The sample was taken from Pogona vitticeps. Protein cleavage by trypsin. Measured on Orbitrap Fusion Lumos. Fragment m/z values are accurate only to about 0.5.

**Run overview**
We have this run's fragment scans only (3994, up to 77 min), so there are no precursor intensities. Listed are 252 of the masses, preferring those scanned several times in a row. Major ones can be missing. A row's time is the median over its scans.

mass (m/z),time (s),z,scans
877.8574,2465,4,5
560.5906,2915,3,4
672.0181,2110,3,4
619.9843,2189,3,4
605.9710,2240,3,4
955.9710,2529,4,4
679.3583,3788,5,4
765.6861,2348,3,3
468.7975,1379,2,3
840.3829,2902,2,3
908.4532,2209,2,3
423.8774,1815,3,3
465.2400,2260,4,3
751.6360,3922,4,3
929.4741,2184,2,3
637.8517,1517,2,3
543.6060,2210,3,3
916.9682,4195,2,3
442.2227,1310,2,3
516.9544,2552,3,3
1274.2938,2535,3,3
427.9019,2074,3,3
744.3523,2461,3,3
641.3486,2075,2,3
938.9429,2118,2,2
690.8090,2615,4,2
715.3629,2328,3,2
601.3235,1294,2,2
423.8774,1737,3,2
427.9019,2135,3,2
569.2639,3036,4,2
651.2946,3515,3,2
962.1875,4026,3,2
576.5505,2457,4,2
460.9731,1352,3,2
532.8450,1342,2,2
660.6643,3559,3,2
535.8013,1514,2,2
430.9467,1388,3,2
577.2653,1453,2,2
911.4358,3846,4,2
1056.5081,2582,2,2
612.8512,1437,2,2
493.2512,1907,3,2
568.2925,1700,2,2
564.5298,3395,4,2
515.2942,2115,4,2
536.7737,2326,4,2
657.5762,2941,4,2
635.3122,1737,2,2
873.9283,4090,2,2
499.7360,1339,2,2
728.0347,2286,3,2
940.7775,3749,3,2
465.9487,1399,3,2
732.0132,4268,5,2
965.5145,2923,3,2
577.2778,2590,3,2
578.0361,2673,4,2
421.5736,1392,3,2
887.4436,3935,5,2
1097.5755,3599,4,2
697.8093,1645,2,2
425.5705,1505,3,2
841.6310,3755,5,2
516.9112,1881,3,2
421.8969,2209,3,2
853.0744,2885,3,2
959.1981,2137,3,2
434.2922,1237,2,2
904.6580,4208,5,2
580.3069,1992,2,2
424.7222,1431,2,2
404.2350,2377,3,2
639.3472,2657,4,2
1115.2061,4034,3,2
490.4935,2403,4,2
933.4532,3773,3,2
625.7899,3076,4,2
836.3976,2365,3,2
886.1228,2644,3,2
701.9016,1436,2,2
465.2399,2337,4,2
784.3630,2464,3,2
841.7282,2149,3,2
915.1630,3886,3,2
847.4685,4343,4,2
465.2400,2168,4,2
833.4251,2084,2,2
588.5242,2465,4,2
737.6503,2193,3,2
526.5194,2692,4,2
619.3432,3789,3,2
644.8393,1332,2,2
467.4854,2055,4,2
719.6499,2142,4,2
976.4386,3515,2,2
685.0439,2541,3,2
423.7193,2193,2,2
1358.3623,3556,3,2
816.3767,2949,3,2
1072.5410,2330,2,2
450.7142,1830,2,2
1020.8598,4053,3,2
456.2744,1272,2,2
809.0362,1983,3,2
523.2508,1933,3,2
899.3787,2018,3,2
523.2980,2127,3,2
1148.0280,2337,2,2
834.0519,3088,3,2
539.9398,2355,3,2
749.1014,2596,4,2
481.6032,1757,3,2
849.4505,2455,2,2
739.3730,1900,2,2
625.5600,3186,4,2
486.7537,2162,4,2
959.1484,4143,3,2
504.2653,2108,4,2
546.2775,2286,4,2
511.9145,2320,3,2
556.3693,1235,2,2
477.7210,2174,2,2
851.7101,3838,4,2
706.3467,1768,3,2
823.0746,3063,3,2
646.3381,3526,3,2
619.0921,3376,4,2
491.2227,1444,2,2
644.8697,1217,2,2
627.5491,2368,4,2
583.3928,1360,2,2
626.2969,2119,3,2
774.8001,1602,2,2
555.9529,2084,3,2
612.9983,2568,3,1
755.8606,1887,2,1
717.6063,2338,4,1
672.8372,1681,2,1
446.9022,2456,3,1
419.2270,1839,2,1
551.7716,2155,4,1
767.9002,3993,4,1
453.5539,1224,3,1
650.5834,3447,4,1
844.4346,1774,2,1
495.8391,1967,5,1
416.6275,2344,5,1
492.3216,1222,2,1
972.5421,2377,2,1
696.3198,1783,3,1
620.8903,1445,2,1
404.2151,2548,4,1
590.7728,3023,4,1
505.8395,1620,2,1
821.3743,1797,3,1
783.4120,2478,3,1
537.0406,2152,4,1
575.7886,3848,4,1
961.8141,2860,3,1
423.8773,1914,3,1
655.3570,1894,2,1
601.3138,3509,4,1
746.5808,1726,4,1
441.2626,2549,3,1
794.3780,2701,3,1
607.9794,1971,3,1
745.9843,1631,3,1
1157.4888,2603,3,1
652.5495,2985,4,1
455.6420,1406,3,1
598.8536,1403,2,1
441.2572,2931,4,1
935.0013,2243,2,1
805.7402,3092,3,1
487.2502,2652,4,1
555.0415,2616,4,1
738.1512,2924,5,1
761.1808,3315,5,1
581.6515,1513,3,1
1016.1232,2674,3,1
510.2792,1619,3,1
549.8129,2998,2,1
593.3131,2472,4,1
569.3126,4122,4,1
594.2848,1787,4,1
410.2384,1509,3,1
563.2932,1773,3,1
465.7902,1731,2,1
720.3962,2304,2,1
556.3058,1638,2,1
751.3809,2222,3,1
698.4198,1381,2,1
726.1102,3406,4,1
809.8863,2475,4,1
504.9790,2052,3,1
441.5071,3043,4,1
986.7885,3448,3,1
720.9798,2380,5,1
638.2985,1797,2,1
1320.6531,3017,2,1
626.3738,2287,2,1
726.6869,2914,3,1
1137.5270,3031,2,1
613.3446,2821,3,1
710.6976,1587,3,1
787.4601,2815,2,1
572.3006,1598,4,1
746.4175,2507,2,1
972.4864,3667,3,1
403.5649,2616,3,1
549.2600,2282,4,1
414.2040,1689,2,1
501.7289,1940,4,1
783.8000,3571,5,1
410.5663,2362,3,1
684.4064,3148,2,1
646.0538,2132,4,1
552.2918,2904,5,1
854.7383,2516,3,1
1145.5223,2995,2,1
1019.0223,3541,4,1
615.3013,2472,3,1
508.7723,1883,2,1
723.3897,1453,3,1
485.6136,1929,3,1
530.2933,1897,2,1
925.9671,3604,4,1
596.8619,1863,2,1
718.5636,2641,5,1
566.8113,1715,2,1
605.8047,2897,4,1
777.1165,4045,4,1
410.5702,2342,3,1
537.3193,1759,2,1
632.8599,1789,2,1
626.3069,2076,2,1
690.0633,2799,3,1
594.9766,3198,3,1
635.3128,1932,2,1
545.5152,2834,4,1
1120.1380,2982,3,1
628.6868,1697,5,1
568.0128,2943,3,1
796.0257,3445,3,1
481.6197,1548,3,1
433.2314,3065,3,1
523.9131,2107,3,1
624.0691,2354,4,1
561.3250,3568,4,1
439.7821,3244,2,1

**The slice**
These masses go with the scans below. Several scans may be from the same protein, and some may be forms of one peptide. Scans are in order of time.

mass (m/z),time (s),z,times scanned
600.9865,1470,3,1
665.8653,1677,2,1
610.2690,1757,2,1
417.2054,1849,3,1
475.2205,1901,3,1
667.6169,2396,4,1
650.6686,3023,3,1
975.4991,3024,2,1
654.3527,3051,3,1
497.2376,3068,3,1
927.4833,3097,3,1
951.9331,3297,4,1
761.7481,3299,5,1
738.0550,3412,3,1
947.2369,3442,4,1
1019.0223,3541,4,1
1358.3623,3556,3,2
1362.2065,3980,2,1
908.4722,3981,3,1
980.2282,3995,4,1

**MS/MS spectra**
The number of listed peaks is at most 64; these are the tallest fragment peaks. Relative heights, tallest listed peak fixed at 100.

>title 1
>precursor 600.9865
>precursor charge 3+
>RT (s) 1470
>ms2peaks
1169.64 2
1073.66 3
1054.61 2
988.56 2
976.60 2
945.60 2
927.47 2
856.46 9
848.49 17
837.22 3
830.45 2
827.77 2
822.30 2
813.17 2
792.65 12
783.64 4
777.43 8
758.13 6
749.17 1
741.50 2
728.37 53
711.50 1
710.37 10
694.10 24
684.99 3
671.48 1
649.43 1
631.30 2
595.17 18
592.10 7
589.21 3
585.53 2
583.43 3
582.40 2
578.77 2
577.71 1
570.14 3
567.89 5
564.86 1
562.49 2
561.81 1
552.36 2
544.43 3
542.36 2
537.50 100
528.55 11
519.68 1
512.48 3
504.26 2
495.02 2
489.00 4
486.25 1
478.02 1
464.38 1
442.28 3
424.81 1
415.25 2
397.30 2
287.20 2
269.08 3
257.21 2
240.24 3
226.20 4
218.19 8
Top hit: GTQKPTDPKASQTKDAK
P(correct): 0.99
Source protein: 17S U2 SnRNP complex component HTATSF1 (HTATSF1, A0ABM5EWP3)
What each peak is:
- y2 +AK, 218.19
- y7, 777.43
- y8 +A, 848.49
- y9 +K, 976.60
- y9 2+, 489.00
- y10 +P, 1073.66
- y10 2+, 537.50
- y13 2+ +PTD, 694.10
- y14 2+ +K, 758.13
- b7, 728.37
- b15 2+, 792.65
- y5-H2O, 544.43
- y13-H2O 2+, 684.99
- b3-H2O, 269.08
- b4-H2O, 397.30
- b7-H2O, 710.37
- y10-H2O 2+ or b15 3+, 528.55
- b7-H2O isotope, 711.50

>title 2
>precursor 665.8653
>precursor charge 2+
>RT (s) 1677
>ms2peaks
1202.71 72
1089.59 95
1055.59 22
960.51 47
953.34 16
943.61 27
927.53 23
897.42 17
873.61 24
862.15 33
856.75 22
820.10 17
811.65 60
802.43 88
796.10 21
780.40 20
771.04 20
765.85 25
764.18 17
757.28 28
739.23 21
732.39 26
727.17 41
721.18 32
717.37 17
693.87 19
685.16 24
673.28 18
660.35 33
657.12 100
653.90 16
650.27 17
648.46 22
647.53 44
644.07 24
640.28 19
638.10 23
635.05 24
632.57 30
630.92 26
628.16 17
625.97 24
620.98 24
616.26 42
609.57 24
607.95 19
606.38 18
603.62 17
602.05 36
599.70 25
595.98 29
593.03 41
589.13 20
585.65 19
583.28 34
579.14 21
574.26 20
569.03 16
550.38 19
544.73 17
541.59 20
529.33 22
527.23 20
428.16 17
Top hit: KLESAPETAKEK
P(correct): 0.99
Source protein: Dihydrolipoamide acetyltransferase component of pyruvate dehydrogenase complex (DBT, A0ABM5G8X8)
What each peak is:
- y7, 802.43
- y8 +A, 873.61
- y9 +S, 960.51
- y10 +E, 1089.59
- y11 +L, 1202.71
- y11 2+, 602.05
- b5, 529.33
- b9, 927.53
- b10 +K, 1055.59
- b11 2+ or y11-H2O 2+, 593.03
- parent-H2O 2+, 657.12

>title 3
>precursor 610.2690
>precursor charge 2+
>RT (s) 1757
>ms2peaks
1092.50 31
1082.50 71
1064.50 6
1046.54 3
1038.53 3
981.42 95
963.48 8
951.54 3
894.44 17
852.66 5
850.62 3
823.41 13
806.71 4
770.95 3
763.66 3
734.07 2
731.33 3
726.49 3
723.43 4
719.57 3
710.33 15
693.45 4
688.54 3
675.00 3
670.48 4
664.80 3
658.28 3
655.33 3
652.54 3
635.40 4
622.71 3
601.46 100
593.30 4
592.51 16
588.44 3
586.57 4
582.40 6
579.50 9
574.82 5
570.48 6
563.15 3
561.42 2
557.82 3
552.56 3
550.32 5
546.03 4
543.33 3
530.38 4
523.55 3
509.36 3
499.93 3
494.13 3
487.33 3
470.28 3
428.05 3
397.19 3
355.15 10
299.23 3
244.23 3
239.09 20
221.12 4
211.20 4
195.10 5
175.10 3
Top hit: HTSALC(cam)NTC(cam)R
P(correct): 0.99
Source protein: Talin-1 isoform X1 (TLN1, A0ABM5FV19)
What each peak is:
- y1 +R, 175.10
- y4 +NTC(cam), 550.32
- y5 +C(cam), 710.33
- y6 +L, 823.41
- y7 +A, 894.44
- y8 +S, 981.42
- y9 +T, 1082.50
- b2 +HT, 239.09
- b4 +SA, 397.19
- b6 +LC(cam), 670.48
- y8-H2O, 963.48
- y9-H2O, 1064.50
- b2-H2O, 221.12
- a2, 211.20
- parent-H2O 2+, 601.46

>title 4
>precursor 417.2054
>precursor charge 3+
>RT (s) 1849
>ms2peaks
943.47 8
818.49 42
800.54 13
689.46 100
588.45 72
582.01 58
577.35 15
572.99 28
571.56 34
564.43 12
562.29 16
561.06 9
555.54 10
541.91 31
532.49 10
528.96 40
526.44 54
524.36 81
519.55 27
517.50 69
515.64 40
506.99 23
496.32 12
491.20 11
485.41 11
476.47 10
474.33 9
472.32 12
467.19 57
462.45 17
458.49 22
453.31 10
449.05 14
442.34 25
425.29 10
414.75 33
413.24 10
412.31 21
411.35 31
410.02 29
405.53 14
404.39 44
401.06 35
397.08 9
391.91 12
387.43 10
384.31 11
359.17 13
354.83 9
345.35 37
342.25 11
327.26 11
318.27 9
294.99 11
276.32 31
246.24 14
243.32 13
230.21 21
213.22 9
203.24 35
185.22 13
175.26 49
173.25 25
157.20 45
Top hit: SDDNETALKTR
P(correct): 0.99
Source protein: Adenylate kinase 2, mitochondrial (AK2, A0A6J0U8C5)
What each peak is:
- y1 +R, 175.26
- y2 +T, 276.32
- y3 +K, 404.39
- y4 +L, 517.50
- y5 +A, 588.45
- y5 2+, 294.99
- y6 +T, 689.46
- y6 2+, 345.35
- y7 +E, 818.49
- y7 2+, 410.02
- y8 2+ +N, 467.19
- y9 2+ +D, 524.36
- y10 2+ +D, 582.01
- b2 +SD, 203.24
- b3 +D, 318.27
- y1-H2O, 157.20
- b2-H2O, 185.22
- b8-H2O 2+, 414.75
- parent-H2O 3+, 411.35
- y3 isotope, 405.53

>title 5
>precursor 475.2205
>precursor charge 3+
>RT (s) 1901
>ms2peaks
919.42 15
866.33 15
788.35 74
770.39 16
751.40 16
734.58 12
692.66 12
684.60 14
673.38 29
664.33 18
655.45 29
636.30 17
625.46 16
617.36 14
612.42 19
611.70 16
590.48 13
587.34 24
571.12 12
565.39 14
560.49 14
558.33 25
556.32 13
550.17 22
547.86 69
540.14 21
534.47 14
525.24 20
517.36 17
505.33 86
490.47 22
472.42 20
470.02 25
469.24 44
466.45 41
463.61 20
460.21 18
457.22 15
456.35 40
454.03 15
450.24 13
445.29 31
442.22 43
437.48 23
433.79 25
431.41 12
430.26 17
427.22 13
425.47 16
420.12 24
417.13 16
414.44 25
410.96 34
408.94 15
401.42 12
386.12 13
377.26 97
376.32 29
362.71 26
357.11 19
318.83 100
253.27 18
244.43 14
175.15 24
Top hit: GGSKDLDDMKSDR
P(correct): 0.99
Source protein: D-beta-hydroxybutyrate dehydrogenase, mitochondrial (BDH1, A0ABM5G4F0)
What each peak is:
- y1 +R, 175.15
- y3 +SD, 377.26
- y4 +K, 505.33
- y5 +M, 636.30
- y5 2+, 318.83
- y6 +D, 751.40
- y6 2+, 376.32
- y7 +D, 866.33
- y7 2+, 433.79
- y8 2+ +L, 490.47
- y9 2+ +D, 547.86
- y11 2+ +SK, 655.45
- y12 3+ +G, 456.35
- b5, 445.29
- b6 +L, 558.33
- b7 +D, 673.38
- b8 +D, 788.35
- b9 +M, 919.42
- b9 2+, 460.21
- b12 2+ +KSD, 625.46
- b5-H2O, 427.22
- b8-H2O, 770.39
- parent-H2O 3+, 469.24

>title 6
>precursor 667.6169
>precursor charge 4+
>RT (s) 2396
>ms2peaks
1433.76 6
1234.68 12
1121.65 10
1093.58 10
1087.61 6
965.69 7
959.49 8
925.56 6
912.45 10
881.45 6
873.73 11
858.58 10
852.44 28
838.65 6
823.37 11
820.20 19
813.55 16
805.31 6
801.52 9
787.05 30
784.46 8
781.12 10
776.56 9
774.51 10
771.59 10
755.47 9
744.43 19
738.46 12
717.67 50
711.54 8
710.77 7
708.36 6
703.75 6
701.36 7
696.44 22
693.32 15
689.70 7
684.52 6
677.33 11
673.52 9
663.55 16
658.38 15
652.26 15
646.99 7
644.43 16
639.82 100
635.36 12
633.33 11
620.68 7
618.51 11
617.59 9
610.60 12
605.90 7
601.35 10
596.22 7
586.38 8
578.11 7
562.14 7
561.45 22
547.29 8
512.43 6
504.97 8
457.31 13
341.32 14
Top hit: IPVKFEAHAQIPPSEAKKPEEPPK
P(correct): 0.99
Source protein: Heat shock protein beta-1 (HSPB1, A0A6J0UIY8)
What each peak is:
- y3 +PPK, 341.32
- y6 +PEE, 696.44
- y9 2+ +AKK, 512.43
- y11 2+ +SE, 620.68
- y13 +PP, 1433.76
- y13 2+, 717.67
- y16 2+ +AQI, 873.73
- y20 3+, 744.43
- y21 3+ +K, 787.05
- y22 3+ +V, 820.20
- y23 3+ +P, 852.44
- b10, 1121.65
- b10 2+, 561.45
- b11 +I, 1234.68
- b15 2+, 823.37
- b16 2+ +A, 858.58
- b21 3+, 776.56
- y13-H2O 2+, 708.36
- a9, 965.69
- y18 3+ or b18-H2O 3+, 652.26
- parent-H2O 4+, 663.55

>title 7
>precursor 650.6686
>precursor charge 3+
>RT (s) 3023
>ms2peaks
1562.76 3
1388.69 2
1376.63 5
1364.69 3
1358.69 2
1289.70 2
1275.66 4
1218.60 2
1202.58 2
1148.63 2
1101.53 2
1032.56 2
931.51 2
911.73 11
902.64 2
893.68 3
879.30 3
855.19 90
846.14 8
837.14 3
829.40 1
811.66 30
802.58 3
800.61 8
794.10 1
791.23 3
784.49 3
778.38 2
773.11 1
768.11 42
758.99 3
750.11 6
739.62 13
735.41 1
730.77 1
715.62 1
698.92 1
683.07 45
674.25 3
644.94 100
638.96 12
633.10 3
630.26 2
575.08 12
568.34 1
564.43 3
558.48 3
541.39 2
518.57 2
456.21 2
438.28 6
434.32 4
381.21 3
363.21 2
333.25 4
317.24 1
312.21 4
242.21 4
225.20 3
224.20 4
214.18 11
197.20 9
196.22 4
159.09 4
Top hit: QLSSGISEIRQTSETWK
P(correct): 0.99
Source protein: Heat shock protein beta-1 (HSPB1, A0A6J0UIY8)
What each peak is:
- y2 +WK, 333.25
- y3 +T, 434.32
- y7, 879.30
- y8 2+ +R, 518.57
- y9 +I, 1148.63
- y9 2+, 575.08
- y10 2+ +E, 638.96
- y11 +S, 1364.69
- y11 2+, 683.07
- y12 2+ +I, 739.62
- y13 2+ +G, 768.11
- y14 2+ +S, 811.66
- y15 2+ +S, 855.19
- y16 2+ +L, 911.73
- b2 +QL, 242.21
- y15-H2O 2+, 846.14
- b2-H2O, 224.20
- b3-NH3, 312.21
- b5-NH3, 456.21
- b8-H2O, 784.49
- b14-H2O 2+, 750.11
- b15-H2O 2+, 800.61
- b16-H2O 2+, 893.68
- a2, 214.18
- parent-H2O 3+, 644.94
- imm(W), 159.09

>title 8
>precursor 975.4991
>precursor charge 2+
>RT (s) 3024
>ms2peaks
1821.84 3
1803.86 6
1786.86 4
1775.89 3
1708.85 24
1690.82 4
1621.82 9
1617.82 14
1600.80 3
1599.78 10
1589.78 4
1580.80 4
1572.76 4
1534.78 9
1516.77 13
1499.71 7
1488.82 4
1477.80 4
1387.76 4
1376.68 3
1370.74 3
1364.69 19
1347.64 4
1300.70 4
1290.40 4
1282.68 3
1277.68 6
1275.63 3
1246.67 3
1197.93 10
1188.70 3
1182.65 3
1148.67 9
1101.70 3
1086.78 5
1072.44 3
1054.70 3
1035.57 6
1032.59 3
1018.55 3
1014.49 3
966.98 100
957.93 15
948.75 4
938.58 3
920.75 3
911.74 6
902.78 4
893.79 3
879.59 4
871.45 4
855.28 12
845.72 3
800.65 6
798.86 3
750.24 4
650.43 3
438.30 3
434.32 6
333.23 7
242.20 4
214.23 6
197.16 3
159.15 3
The same neutral mass as scan 7, in a different charge state and at about the same time. The peaks in common include scan 7's b2, y2, y3, y9, y11 and y15 2+.
Top hit: QLSSGISEIRQTSETWK
P(correct): 0.99
Source protein: Heat shock protein beta-1 (HSPB1, A0A6J0UIY8)
What each peak is:
- y2 +WK, 333.23
- y3 +T, 434.32
- y5 +SE, 650.43
- y8 +RQT, 1035.57
- y9 +I, 1148.67
- y10 +E, 1277.68
- y11 +S, 1364.69
- y12 +I, 1477.80
- y13 +G, 1534.78
- y14 +S, 1621.82
- y15 +S, 1708.85
- y15 2+, 855.28
- y16 +L, 1821.84
- b2 +QL, 242.20
- b12, 1300.70
- b13 +S, 1387.76
- b14 +E, 1516.77
- b15 +T, 1617.82
- b16 +W, 1803.86
- y8-NH3, 1018.55
- y11-NH3, 1347.64
- y15-H2O, 1690.82
- b10-NH3, 1054.70
- b11-NH3, 1182.65
- b12-H2O, 1282.68
- b13-NH3, 1370.74
- b14-NH3, 1499.71
- b15-H2O, 1599.78
- b16-NH3, 1786.86
- a2, 214.23
- a14, 1488.82
- a15, 1589.78
- a16, 1775.89
- parent-H2O 2+, 966.98
- imm(W), 159.15

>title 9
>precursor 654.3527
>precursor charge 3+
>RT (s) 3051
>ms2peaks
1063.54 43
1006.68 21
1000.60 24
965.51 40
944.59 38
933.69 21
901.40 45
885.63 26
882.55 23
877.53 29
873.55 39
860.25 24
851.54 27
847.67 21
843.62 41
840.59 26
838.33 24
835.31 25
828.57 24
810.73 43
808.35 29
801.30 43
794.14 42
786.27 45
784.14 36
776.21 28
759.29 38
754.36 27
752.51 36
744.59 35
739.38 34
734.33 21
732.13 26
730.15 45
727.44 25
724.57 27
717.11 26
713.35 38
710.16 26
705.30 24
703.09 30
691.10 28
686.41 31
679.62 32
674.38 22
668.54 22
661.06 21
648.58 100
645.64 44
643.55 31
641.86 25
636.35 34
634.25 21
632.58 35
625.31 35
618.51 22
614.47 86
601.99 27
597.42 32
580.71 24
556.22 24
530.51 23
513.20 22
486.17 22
Top hit: QFVQSAKEVANNTANLVK
P(correct): 0.99
Source protein: Talin-1 isoform X1 (TLN1, A0ABM5FV19)
What each peak is:
- y6, 645.64
- y7 +N, 759.29
- y8 +N, 873.55
- y9 +A, 944.59
- y13 2+, 686.41
- y14 2+ +S, 730.15
- y15 2+ +Q, 794.14
- y16 2+ +V, 843.62
- b11 2+, 601.99
- parent-H2O 3+, 648.58

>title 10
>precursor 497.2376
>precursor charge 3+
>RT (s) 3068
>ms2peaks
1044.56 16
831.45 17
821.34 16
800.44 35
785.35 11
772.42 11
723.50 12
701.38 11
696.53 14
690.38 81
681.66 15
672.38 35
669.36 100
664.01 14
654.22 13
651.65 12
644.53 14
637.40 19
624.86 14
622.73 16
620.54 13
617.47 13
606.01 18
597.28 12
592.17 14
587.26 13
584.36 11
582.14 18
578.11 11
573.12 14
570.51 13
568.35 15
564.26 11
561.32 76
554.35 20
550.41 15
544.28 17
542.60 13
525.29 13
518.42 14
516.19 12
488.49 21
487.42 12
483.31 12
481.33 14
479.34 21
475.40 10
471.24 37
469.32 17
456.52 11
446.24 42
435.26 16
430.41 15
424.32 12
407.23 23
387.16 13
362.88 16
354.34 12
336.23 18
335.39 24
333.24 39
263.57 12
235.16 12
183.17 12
Top hit: VVHAFDMEDLGEK
P(correct): 0.99
Source protein: CDGSH iron-sulfur domain-containing protein 1 (CISD1, A0A6J0SYN8)
What each peak is:
- y3 +GEK, 333.24
- y4 +L, 446.24
- y5 +D, 561.32
- y6 +E, 690.38
- y7 +M, 821.34
- y9 2+ +FD, 542.60
- y10 2+ +A, 578.11
- b4, 407.23
- b5 +F, 554.35
- b6 +D, 669.36
- b6 2+, 335.39
- b7 +M, 800.44
- b9 +ED, 1044.56
- b12 2+ +LGE, 672.38
- y5-NH3, 544.28

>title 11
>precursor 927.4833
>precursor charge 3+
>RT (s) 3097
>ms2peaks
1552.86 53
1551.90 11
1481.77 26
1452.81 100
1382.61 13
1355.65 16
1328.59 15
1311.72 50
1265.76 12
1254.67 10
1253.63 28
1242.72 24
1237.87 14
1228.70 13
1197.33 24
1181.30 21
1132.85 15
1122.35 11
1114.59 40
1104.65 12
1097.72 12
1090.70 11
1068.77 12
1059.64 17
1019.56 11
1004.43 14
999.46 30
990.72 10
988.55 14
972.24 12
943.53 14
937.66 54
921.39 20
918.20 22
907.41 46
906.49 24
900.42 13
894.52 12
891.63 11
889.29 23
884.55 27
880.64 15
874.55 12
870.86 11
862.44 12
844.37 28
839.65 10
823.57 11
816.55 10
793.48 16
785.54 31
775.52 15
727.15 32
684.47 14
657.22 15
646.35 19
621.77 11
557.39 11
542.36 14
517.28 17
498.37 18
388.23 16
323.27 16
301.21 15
Top hit: SYHEEFNPPKVPLKDDVTGEPLIR
P(correct): 0.99
Source protein: Adenylate kinase 2, mitochondrial (AK2, A0A6J0U8C5)
What each peak is:
- y4, 498.37
- y6 +GE, 684.47
- y7 +T, 785.54
- y8 +V, 884.55
- y9 +D, 999.46
- y10 +D, 1114.59
- y11 +K, 1242.72
- y12 +L, 1355.65
- y13 +P, 1452.81
- y13 2+, 727.15
- y14 +V, 1551.90
- y17 2+ +PPK, 937.66
- y20 2+ +EFN, 1132.85
- y21 2+ +E, 1197.33
- y22 2+ +H, 1265.76
- y22 3+, 844.37
- b3 +SYH, 388.23
- b4 +E, 517.28
- b5 +E, 646.35
- b7 +FN, 907.41
- b8 +P, 1004.43
- b11 +PKV, 1328.59
- b15 2+, 891.63
- b11-NH3, 1311.72
- y16 2+ or b7-H2O, 889.29

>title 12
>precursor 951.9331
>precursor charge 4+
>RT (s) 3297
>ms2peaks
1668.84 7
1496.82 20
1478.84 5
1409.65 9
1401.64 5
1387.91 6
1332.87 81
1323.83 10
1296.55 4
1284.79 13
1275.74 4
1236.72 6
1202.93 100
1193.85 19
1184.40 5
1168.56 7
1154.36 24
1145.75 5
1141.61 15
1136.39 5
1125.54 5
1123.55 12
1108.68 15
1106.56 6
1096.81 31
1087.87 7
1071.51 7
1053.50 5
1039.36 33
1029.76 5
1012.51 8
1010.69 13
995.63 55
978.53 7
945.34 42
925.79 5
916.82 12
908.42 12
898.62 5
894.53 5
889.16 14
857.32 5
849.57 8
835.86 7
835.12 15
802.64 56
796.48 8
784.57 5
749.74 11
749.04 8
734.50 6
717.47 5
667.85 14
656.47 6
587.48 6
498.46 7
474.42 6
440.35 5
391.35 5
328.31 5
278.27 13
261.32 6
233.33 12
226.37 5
Top hit: YNLTLEDYEPYPDDGMGYGDYPKLPNKSQHER
P(correct): 0.99
Source protein: NADH dehydrogenase [ubiquinone] 1 beta subcomplex subunit 8, mitochondrial (NDUFB8, A0A6J0TEJ4)
What each peak is:
- y5, 656.47
- y6 +K, 784.57
- y7 +N, 898.62
- y8 +P, 995.63
- y8 2+, 498.46
- y9 +L, 1108.68
- y10 +K, 1236.72
- y12 +YP, 1496.82
- y12 2+, 749.04
- y14 +GD, 1668.84
- y14 2+, 835.12
- y15 2+ +Y, 916.82
- y16 2+ +G, 945.34
- y17 2+ +M, 1010.69
- y18 2+ +G, 1039.36
- y19 2+ +D, 1096.81
- y20 2+ +D, 1154.36
- y21 2+ +P, 1202.93
- y23 2+ +PY, 1332.87
- y23 3+, 889.16
- b2 +YN, 278.27
- b3 +L, 391.35
- b6 +TLE, 734.50
- b7 +D, 849.57
- b8 +Y, 1012.51
- b9 +E, 1141.61
- b11 +PY, 1401.64
- y21-H2O 2+, 1193.85
- y23-H2O 2+, 1323.83
- b4-H2O, 474.42
- b5-H2O, 587.48
- b6-NH3, 717.47
- b9-H2O, 1123.55
- y21-H2O 3+ or y21-NH3 3+, 796.48

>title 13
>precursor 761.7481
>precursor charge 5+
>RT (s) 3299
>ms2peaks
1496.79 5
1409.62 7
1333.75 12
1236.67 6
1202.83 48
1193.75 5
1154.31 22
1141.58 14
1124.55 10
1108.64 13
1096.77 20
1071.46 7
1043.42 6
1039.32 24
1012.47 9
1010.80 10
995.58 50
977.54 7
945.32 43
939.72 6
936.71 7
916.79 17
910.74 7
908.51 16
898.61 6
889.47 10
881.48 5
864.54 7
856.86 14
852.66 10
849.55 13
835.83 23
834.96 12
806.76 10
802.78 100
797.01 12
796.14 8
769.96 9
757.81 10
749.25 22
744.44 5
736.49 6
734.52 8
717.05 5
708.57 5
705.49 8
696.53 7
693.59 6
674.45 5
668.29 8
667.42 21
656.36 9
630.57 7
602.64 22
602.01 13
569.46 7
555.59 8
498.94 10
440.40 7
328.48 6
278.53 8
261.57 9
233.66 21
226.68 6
The same neutral mass as scan 12, in a different charge state and at about the same time. Recurring here: scan 12's y14 2+, y15 2+, y16 2+, y17 2+, y18 2+, y19 2+, y20 2+ and y21 2+.
Top hit: YNLTLEDYEPYPDDGMGYGDYPKLPNKSQHER
P(correct): 0.99
Source protein: NADH dehydrogenase [ubiquinone] 1 beta subcomplex subunit 8, mitochondrial (NDUFB8, A0A6J0TEJ4)
What each peak is:
- y4, 569.46
- y5 +S, 656.36
- y7 +NK, 898.61
- y8 +P, 995.58
- y9 +L, 1108.64
- y11 +PK, 1333.75
- y11 2+, 667.42
- y12 +Y, 1496.79
- y12 2+, 749.25
- y13 2+ +D, 806.76
- y14 2+ +G, 834.96
- y15 2+ +Y, 916.79
- y16 2+ +G, 945.32
- y16 3+, 630.57
- y17 2+ +M, 1010.80
- y18 2+ +G, 1039.32
- y19 2+ +D, 1096.77
- y20 2+ +D, 1154.31
- y20 3+, 769.96
- y21 2+ +P, 1202.83
- b6, 734.52
- b7 +D, 849.55
- b8 +Y, 1012.47
- b9 +E, 1141.58
- y7-NH3, 881.48
- y8-H2O, 977.54
- y21-H2O 2+, 1193.75
- b9-NH3, 1124.55

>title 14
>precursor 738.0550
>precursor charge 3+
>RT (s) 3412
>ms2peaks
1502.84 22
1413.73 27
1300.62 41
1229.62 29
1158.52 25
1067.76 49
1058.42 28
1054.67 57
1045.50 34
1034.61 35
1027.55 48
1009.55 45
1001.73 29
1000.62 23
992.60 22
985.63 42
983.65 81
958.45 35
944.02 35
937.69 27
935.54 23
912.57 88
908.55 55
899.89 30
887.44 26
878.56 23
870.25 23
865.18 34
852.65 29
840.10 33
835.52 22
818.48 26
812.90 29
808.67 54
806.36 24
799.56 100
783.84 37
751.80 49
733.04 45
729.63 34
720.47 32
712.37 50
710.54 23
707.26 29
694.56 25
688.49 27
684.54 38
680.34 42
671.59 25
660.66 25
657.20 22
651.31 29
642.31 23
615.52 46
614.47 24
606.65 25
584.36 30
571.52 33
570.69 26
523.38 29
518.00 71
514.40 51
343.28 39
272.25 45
Top hit: C(cam)IRDVDQASLAAISQQLAPR
P(correct): 0.99
Source protein: Talin-1 isoform X1 (TLN1, A0ABM5FV19)
What each peak is:
- y2 +PR, 272.25
- y3 +A, 343.28
- y5 +QL, 584.36
- y6 +Q, 712.37
- y7 +S, 799.56
- y8 +I, 912.57
- y9 +A, 983.65
- y10 +A, 1054.67
- b7, 887.44
- b8 +A, 958.45
- b9 +S, 1045.50
- b9 2+, 523.38
- b10 +L, 1158.52
- b11 +A, 1229.62
- b11 2+, 615.52
- b12 +A, 1300.62
- b12 2+, 651.31
- b13 +I, 1413.73
- b13 2+, 707.26
- b17 2+, 935.54
- b9-H2O, 1027.55

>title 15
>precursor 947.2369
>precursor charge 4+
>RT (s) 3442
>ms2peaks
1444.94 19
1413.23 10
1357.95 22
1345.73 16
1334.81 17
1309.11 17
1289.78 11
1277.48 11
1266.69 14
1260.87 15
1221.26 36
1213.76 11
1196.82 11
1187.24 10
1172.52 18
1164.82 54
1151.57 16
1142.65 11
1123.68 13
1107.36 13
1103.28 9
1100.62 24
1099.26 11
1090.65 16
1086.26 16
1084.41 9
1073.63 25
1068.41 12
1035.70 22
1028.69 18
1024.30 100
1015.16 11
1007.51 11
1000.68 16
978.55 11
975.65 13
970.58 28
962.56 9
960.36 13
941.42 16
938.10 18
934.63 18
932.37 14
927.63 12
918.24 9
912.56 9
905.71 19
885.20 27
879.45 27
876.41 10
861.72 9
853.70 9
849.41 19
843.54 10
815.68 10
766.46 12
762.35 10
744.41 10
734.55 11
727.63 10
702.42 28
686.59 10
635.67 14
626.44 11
Top hit: VATPVDWKPGDEVMVLPSLSDEEAKKLFPGGIC(cam)AK with an M+2 precursor
P(correct): 0.85
Alternatives: something unlisted (0.15)
Source protein: Peroxiredoxin-6 (PRDX6, A0A6J0U2T5)
What each peak is:
- y7, 702.42
- y8 +F, 849.41
- y9 +L, 962.56
- y10 +K, 1090.65
- y12 +AK, 1289.78
- y17 2+, 932.37
- y18 2+ +S, 975.65
- y19 2+ +P, 1024.30
- b17 2+, 918.24

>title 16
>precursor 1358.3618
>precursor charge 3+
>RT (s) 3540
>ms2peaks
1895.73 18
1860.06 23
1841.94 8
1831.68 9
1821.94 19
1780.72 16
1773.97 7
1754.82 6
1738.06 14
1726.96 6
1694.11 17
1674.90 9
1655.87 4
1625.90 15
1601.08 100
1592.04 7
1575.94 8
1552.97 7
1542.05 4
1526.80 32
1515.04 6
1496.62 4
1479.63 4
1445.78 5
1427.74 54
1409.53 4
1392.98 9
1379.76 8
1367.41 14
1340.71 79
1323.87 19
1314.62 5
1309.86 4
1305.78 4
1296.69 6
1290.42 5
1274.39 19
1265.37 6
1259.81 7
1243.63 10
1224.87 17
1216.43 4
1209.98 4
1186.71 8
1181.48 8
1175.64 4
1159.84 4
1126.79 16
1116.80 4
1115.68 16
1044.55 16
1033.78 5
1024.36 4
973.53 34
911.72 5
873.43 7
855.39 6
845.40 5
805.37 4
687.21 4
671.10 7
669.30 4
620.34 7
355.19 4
Top hit: WPAGTSSWPGYVRPLVSPSPEPVVVSPGAAAPAANPAYNR
P(correct): 0.99
Source protein: Heat shock protein beta-1 (HSPB1, A0A6J0UIY8)
What each peak is:
- y5, 620.34
- y7 +AN, 805.37
- y9 +PA, 973.53
- y10 +A, 1044.55
- y11 +A, 1115.68
- y12 +A, 1186.71
- y13 +G, 1243.63
- y14 +P, 1340.71
- y14 2+, 671.10
- y15 +S, 1427.74
- y16 +V, 1526.80
- y17 +V, 1625.90
- y19 +PV, 1821.94
- y19 2+, 911.72
- y28 2+, 1392.98
- y32 2+, 1601.08
- y33 2+ +W, 1694.11
- y35 2+ +SS, 1780.72
- y36 2+ +T, 1831.68
- y37 2+ +G, 1860.06
- y38 2+ +A, 1895.73
- b3 +WPA, 355.19
- b7, 687.21
- b8 +W, 873.43
- b13, 1445.78
- b15 +PL, 1655.87
- b16 +V, 1754.82
- b17 +S, 1841.94
- b21 2+, 1126.79
- b23 2+ +PV, 1224.87
- b24 2+ +V, 1274.39
- b25 2+ +V, 1323.87
- b26 2+ +S, 1367.41
- y27-H2O 2+, 1305.78
- y32-H2O 2+, 1592.04
- b7-H2O, 669.30
- b8-H2O, 855.39
- b24-H2O 2+, 1265.37
- a8, 845.40
- a16, 1726.96

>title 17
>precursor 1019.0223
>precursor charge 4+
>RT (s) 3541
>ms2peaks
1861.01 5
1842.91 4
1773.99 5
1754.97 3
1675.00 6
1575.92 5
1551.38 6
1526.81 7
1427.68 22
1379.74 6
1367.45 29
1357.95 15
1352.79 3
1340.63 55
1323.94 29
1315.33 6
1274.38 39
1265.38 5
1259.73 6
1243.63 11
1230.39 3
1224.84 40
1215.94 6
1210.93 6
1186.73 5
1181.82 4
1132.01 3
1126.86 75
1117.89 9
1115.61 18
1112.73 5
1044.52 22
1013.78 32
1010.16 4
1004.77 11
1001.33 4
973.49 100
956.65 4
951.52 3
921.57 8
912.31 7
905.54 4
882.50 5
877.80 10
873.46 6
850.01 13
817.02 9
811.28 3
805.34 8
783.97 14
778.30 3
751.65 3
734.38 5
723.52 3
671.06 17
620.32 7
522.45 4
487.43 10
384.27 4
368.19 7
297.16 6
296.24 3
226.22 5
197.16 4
Same neutral mass as scan 16, in a different charge state and at about the same time. The peaks in common include scan 16's y10, y11, y12, y13, y14, y14 2+, y15 and y16.
Top hit: WPAGTSSWPGYVRPLVSPSPEPVVVSPGAAAPAANPAYNR
P(correct): 0.90
Source protein: Heat shock protein beta-1 (HSPB1, A0A6J0UIY8)
What each peak is:
- y5, 620.32
- y6 +N, 734.38
- y7 +A, 805.34
- y9 +PA, 973.49
- y9 2+, 487.43
- y10 +A, 1044.52
- y11 +A, 1115.61
- y12 +A, 1186.73
- y13 +G, 1243.63
- y14 +P, 1340.63
- y14 2+, 671.06
- y15 +S, 1427.68
- y16 +V, 1526.81
- b8, 873.46
- b13 2+, 723.52
- b16 +PLV, 1754.97
- b16 2+, 877.80
- b17 2+ +S, 921.57
- b19 2+ +PS, 1013.78
- b21 2+ +PE, 1126.86
- b23 2+ +PV, 1224.84
- b24 2+ +V, 1274.38
- b25 2+ +V, 1323.94
- b26 2+ +S, 1367.45
- a4, 384.27
- b21-H2O 2+ or b21-NH3 2+, 1117.89

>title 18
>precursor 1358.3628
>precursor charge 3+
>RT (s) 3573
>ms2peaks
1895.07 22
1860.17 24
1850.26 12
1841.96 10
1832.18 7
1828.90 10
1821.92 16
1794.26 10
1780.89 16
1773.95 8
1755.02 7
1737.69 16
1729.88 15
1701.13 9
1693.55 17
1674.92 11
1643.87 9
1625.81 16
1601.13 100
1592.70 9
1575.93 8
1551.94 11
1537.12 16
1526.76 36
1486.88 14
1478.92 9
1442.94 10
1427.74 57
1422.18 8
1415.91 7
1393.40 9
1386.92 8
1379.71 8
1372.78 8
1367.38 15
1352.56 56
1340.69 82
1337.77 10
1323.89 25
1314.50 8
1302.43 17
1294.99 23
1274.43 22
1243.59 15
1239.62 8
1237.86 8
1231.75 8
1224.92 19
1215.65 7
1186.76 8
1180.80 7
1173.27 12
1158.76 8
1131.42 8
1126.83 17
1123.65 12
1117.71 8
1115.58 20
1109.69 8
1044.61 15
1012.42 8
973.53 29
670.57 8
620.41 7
Same precursor as scan 16. Shared peaks include scan 16's y14, y15, y16, y17, y19, y32 2+, y35 2+ and y37 2+.
Top hit: WPAGTSSWPGYVRPLVSPSPEPVVVSPGAAAPAANPAYNR
P(correct): 0.99
Source protein: Heat shock protein beta-1 (HSPB1, A0A6J0UIY8)
What each peak is:
- y5, 620.41
- y9, 973.53
- y10 +A, 1044.61
- y11 +A, 1115.58
- y12 +A, 1186.76
- y13 +G, 1243.59
- y14 +P, 1340.69
- y15 +S, 1427.74
- y16 +V, 1526.76
- y17 +V, 1625.81
- y19 +PV, 1821.92
- y32 2+, 1601.13
- y34 2+ +SW, 1737.69
- y34 3+, 1158.76
- y35 2+ +S, 1780.89
- y37 2+ +GT, 1860.17
- b16, 1755.02
- b17 +S, 1841.96
- b21 2+, 1126.83
- b23 2+ +PV, 1224.92
- b24 2+ +V, 1274.43
- b25 2+ +V, 1323.89
- b26 2+ +S, 1367.38
- b27 2+ +P, 1415.91
- b21-H2O 2+, 1117.71
- parent-H2O 3+, 1352.56

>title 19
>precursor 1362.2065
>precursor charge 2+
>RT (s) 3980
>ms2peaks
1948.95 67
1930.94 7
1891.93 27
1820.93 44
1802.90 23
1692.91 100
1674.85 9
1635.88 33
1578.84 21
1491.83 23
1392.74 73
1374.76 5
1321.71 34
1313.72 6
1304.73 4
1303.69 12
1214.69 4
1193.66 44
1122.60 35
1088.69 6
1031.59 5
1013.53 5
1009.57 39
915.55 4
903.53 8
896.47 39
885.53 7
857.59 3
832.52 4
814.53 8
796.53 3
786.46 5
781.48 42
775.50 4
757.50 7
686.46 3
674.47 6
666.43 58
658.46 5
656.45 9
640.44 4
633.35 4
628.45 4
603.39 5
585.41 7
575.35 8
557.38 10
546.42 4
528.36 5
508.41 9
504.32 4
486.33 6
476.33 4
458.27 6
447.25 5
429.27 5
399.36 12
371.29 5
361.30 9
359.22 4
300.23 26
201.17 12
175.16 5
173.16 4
Top hit: TVVVFGATGAQGGSVAQALLDDGTFSVR
P(correct): 0.99
Source protein: NmrA-like family domain-containing protein 1 (LOC110091286, A0ABM5FIF1)
What each peak is:
- y1 +R, 175.16
- y3 +SV, 361.30
- y4 +F, 508.41
- y6 +GT, 666.43
- y7 +D, 781.48
- y8 +D, 896.47
- y9 +L, 1009.57
- y10 +L, 1122.60
- y11 +A, 1193.66
- y12 +Q, 1321.71
- y13 +A, 1392.74
- y14 +V, 1491.83
- y15 +S, 1578.84
- y16 +G, 1635.88
- y17 +G, 1692.91
- y18 +Q, 1820.93
- y19 +A, 1891.93
- y20 +G, 1948.95
- b2 +TV, 201.17
- b3 +V, 300.23
- b4 +V, 399.36
- b5 +F, 546.42
- b6 +G, 603.39
- b7 +A, 674.47
- b8 +T, 775.50
- b9 +G, 832.52
- b10 +A, 903.53
- b11 +Q, 1031.59
- b12 +G, 1088.69
- y12-H2O, 1303.69
- y17-H2O, 1674.85
- y18-H2O, 1802.90
- y20-H2O, 1930.94
- b5-H2O, 528.36
- b6-H2O, 585.41
- b7-H2O, 656.45
- b8-H2O, 757.50
- b9-H2O, 814.53
- b10-H2O, 885.53
- b11-H2O, 1013.53
- b14-H2O, 1214.69
- b15-H2O, 1313.72
- a2, 173.16
- a4, 371.29
- a6, 575.35

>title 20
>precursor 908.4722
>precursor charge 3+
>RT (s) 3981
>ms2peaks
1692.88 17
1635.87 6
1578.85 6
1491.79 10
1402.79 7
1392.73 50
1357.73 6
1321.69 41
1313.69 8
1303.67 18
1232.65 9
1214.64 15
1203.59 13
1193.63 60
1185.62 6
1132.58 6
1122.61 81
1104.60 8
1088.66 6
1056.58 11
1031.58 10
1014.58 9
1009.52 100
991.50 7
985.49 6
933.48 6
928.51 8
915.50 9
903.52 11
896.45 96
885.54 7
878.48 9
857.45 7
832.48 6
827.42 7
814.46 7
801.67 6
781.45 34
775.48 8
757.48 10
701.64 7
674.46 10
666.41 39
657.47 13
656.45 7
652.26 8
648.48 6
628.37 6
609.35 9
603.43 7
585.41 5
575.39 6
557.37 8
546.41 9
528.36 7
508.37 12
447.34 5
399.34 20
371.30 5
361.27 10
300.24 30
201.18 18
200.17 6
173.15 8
Same neutral mass as scan 19, at another charge and at about the same time. Shared peaks include that scan's y10, y11, y12, y13, y14, y15, y16 and y17.
Top hit: TVVVFGATGAQGGSVAQALLDDGTFSVR
P(correct): 0.99
Source protein: NmrA-like family domain-containing protein 1 (LOC110091286, A0ABM5FIF1)
What each peak is:
- y3 +SVR, 361.27
- y4 +F, 508.37
- y5 +T, 609.35
- y6 +G, 666.41
- y7 +D, 781.45
- y8 +D, 896.45
- y9 +L, 1009.52
- y10 +L, 1122.61
- y11 +A, 1193.63
- y12 +Q, 1321.69
- y13 +A, 1392.73
- y14 +V, 1491.79
- y15 +S, 1578.85
- y16 +G, 1635.87
- y17 +G, 1692.88
- b2 +TV, 201.18
- b3 +V, 300.24
- b4 +V, 399.34
- b4 2+, 200.17
- b5 +F, 546.41
- b6 +G, 603.43
- b7 +A, 674.46
- b8 +T, 775.48
- b9 +G, 832.48
- b10 +A, 903.52
- b11 +Q, 1031.58
- b12 +G, 1088.66
- b14 +GS, 1232.65
- b16 +VA, 1402.79
- b18 2+ +QA, 801.67
- y6-H2O, 648.48
- y8-H2O, 878.48
- y9-H2O, 991.50
- y10-H2O, 1104.60
- y12-H2O, 1303.67
- y25-H2O 2+, 1203.59
- b5-H2O, 528.36
- b6-H2O, 585.41
- b7-H2O, 656.45
- b8-H2O, 757.48
- b9-H2O, 814.46
- b10-H2O, 885.54
- b11-NH3, 1014.58
- b14-H2O, 1214.64
- b15-H2O, 1313.69
- b15-H2O 2+, 657.47
- a2, 173.15
- a4, 371.30
- a6, 575.39

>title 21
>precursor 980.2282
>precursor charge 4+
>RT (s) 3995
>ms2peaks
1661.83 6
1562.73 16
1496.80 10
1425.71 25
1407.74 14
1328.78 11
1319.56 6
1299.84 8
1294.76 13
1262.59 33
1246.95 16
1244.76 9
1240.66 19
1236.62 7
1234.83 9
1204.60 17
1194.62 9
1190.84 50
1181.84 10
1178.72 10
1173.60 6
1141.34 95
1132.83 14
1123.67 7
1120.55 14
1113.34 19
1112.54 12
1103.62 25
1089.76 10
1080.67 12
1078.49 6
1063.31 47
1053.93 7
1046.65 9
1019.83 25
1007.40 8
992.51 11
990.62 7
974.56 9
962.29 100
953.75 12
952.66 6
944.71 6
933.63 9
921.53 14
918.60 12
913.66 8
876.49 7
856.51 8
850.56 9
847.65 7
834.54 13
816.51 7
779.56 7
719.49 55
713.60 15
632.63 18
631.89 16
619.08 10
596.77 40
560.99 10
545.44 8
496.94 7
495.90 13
Top hit: ALC(cam)GFTEAAAQAAYLVGVSDPNSQAGQHGLVDPTQFAR
P(correct): 0.99
Source protein: Talin-1 isoform X1 (TLN1, A0ABM5FV19)
What each peak is:
- y6, 719.49
- y7 +D, 834.54
- y9 +LV, 1046.65
- y10 +G, 1103.62
- y11 +H, 1240.66
- y14 +AGQ, 1496.80
- y16 2+ +SQ, 856.51
- y17 2+ +N, 913.66
- y18 2+ +P, 962.29
- y19 2+ +D, 1019.83
- y20 2+ +S, 1063.31
- y21 2+ +V, 1112.54
- y22 2+ +G, 1141.34
- y23 2+ +V, 1190.84
- y25 2+ +YL, 1328.78
- b7, 779.56
- b8 +A, 850.56
- b9 +A, 921.53
- b10 +A, 992.51
- b11 +Q, 1120.55
- b11 2+, 560.99
- b12 2+ +A, 596.77
- b13 +A, 1262.59
- b13 2+, 631.89
- y7-H2O, 816.51
- y23-H2O 2+, 1181.84
- b10-H2O, 974.56
- b12-H2O, 1173.60
- y13 2+ or b14 2+, 713.60
- y8 or y27 3+, 933.63
- b25 2+ or y24 2+, 1246.95
- y13-H2O or b14-H2O, 1407.74
- y13 or b14, 1425.71

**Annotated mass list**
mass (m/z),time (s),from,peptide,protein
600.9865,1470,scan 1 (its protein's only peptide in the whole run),GTQKPTDPKASQTKDAK,HTATSF1 (rests on one peptide)
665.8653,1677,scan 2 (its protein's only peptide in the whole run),KLESAPETAKEK,DBT (rests on one peptide)
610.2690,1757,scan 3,HTSALC(cam)NTC(cam)R,TLN1
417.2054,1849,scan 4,SDDNETALKTR,AK2
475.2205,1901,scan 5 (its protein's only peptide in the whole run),GGSKDLDDMKSDR,BDH1 (rests on one peptide)
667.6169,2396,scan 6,IPVKFEAHAQIPPSEAKKPEEPPK,HSPB1
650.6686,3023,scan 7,QLSSGISEIRQTSETWK,HSPB1
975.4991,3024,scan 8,QLSSGISEIRQTSETWK,HSPB1
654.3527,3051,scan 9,QFVQSAKEVANNTANLVK,TLN1
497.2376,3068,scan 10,VVHAFDMEDLGEK,CISD1
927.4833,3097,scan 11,SYHEEFNPPKVPLKDDVTGEPLIR,AK2
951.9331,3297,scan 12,YNLTLEDYEPYPDDGMGYGDYPKLPNKSQHER,NDUFB8
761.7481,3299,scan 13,YNLTLEDYEPYPDDGMGYGDYPKLPNKSQHER,NDUFB8
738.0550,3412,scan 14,C(cam)IRDVDQASLAAISQQLAPR,TLN1
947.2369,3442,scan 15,VATPVDWKPGDEVMVLPSLSDEEAKKLFPGGIC(cam)AK with an M+2 precursor,PRDX6
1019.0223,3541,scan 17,WPAGTSSWPGYVRPLVSPSPEPVVVSPGAAAPAANPAYNR,HSPB1
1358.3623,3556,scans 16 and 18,WPAGTSSWPGYVRPLVSPSPEPVVVSPGAAAPAANPAYNR,HSPB1
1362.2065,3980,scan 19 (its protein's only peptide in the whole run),TVVVFGATGAQGGSVAQALLDDGTFSVR,NmrA-like family domain-containing protein 1 (A0ABM5FIF1) (rests on one peptide)
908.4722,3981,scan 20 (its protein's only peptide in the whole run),TVVVFGATGAQGGSVAQALLDDGTFSVR,NmrA-like family domain-containing protein 1 (A0ABM5FIF1) (rests on one peptide)
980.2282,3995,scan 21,ALC(cam)GFTEAAAQAAYLVGVSDPNSQAGQHGLVDPTQFAR,TLN1

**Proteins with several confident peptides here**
- Scans 3, 9, 14 and 21: 4 peptides of Talin-1 isoform X1 (TLN1, A0ABM5FV19). These scans cover residues 1448-1485, 1517-1526, 1540-1557 and 1687-1706 of its 2559 residues.
- Scans 4 and 11: 2 peptides of Adenylate kinase 2, mitochondrial (AK2, A0A6J0U8C5). These scans cover residues 156-179 and 181-191 of its 244 residues.
- Scans 6, 7, 8, 16, 17 and 18: 3 peptides of Heat shock protein beta-1 (HSPB1, A0A6J0UIY8). These scans cover residues 45-84, 89-105 and 190-213 of its 214 residues.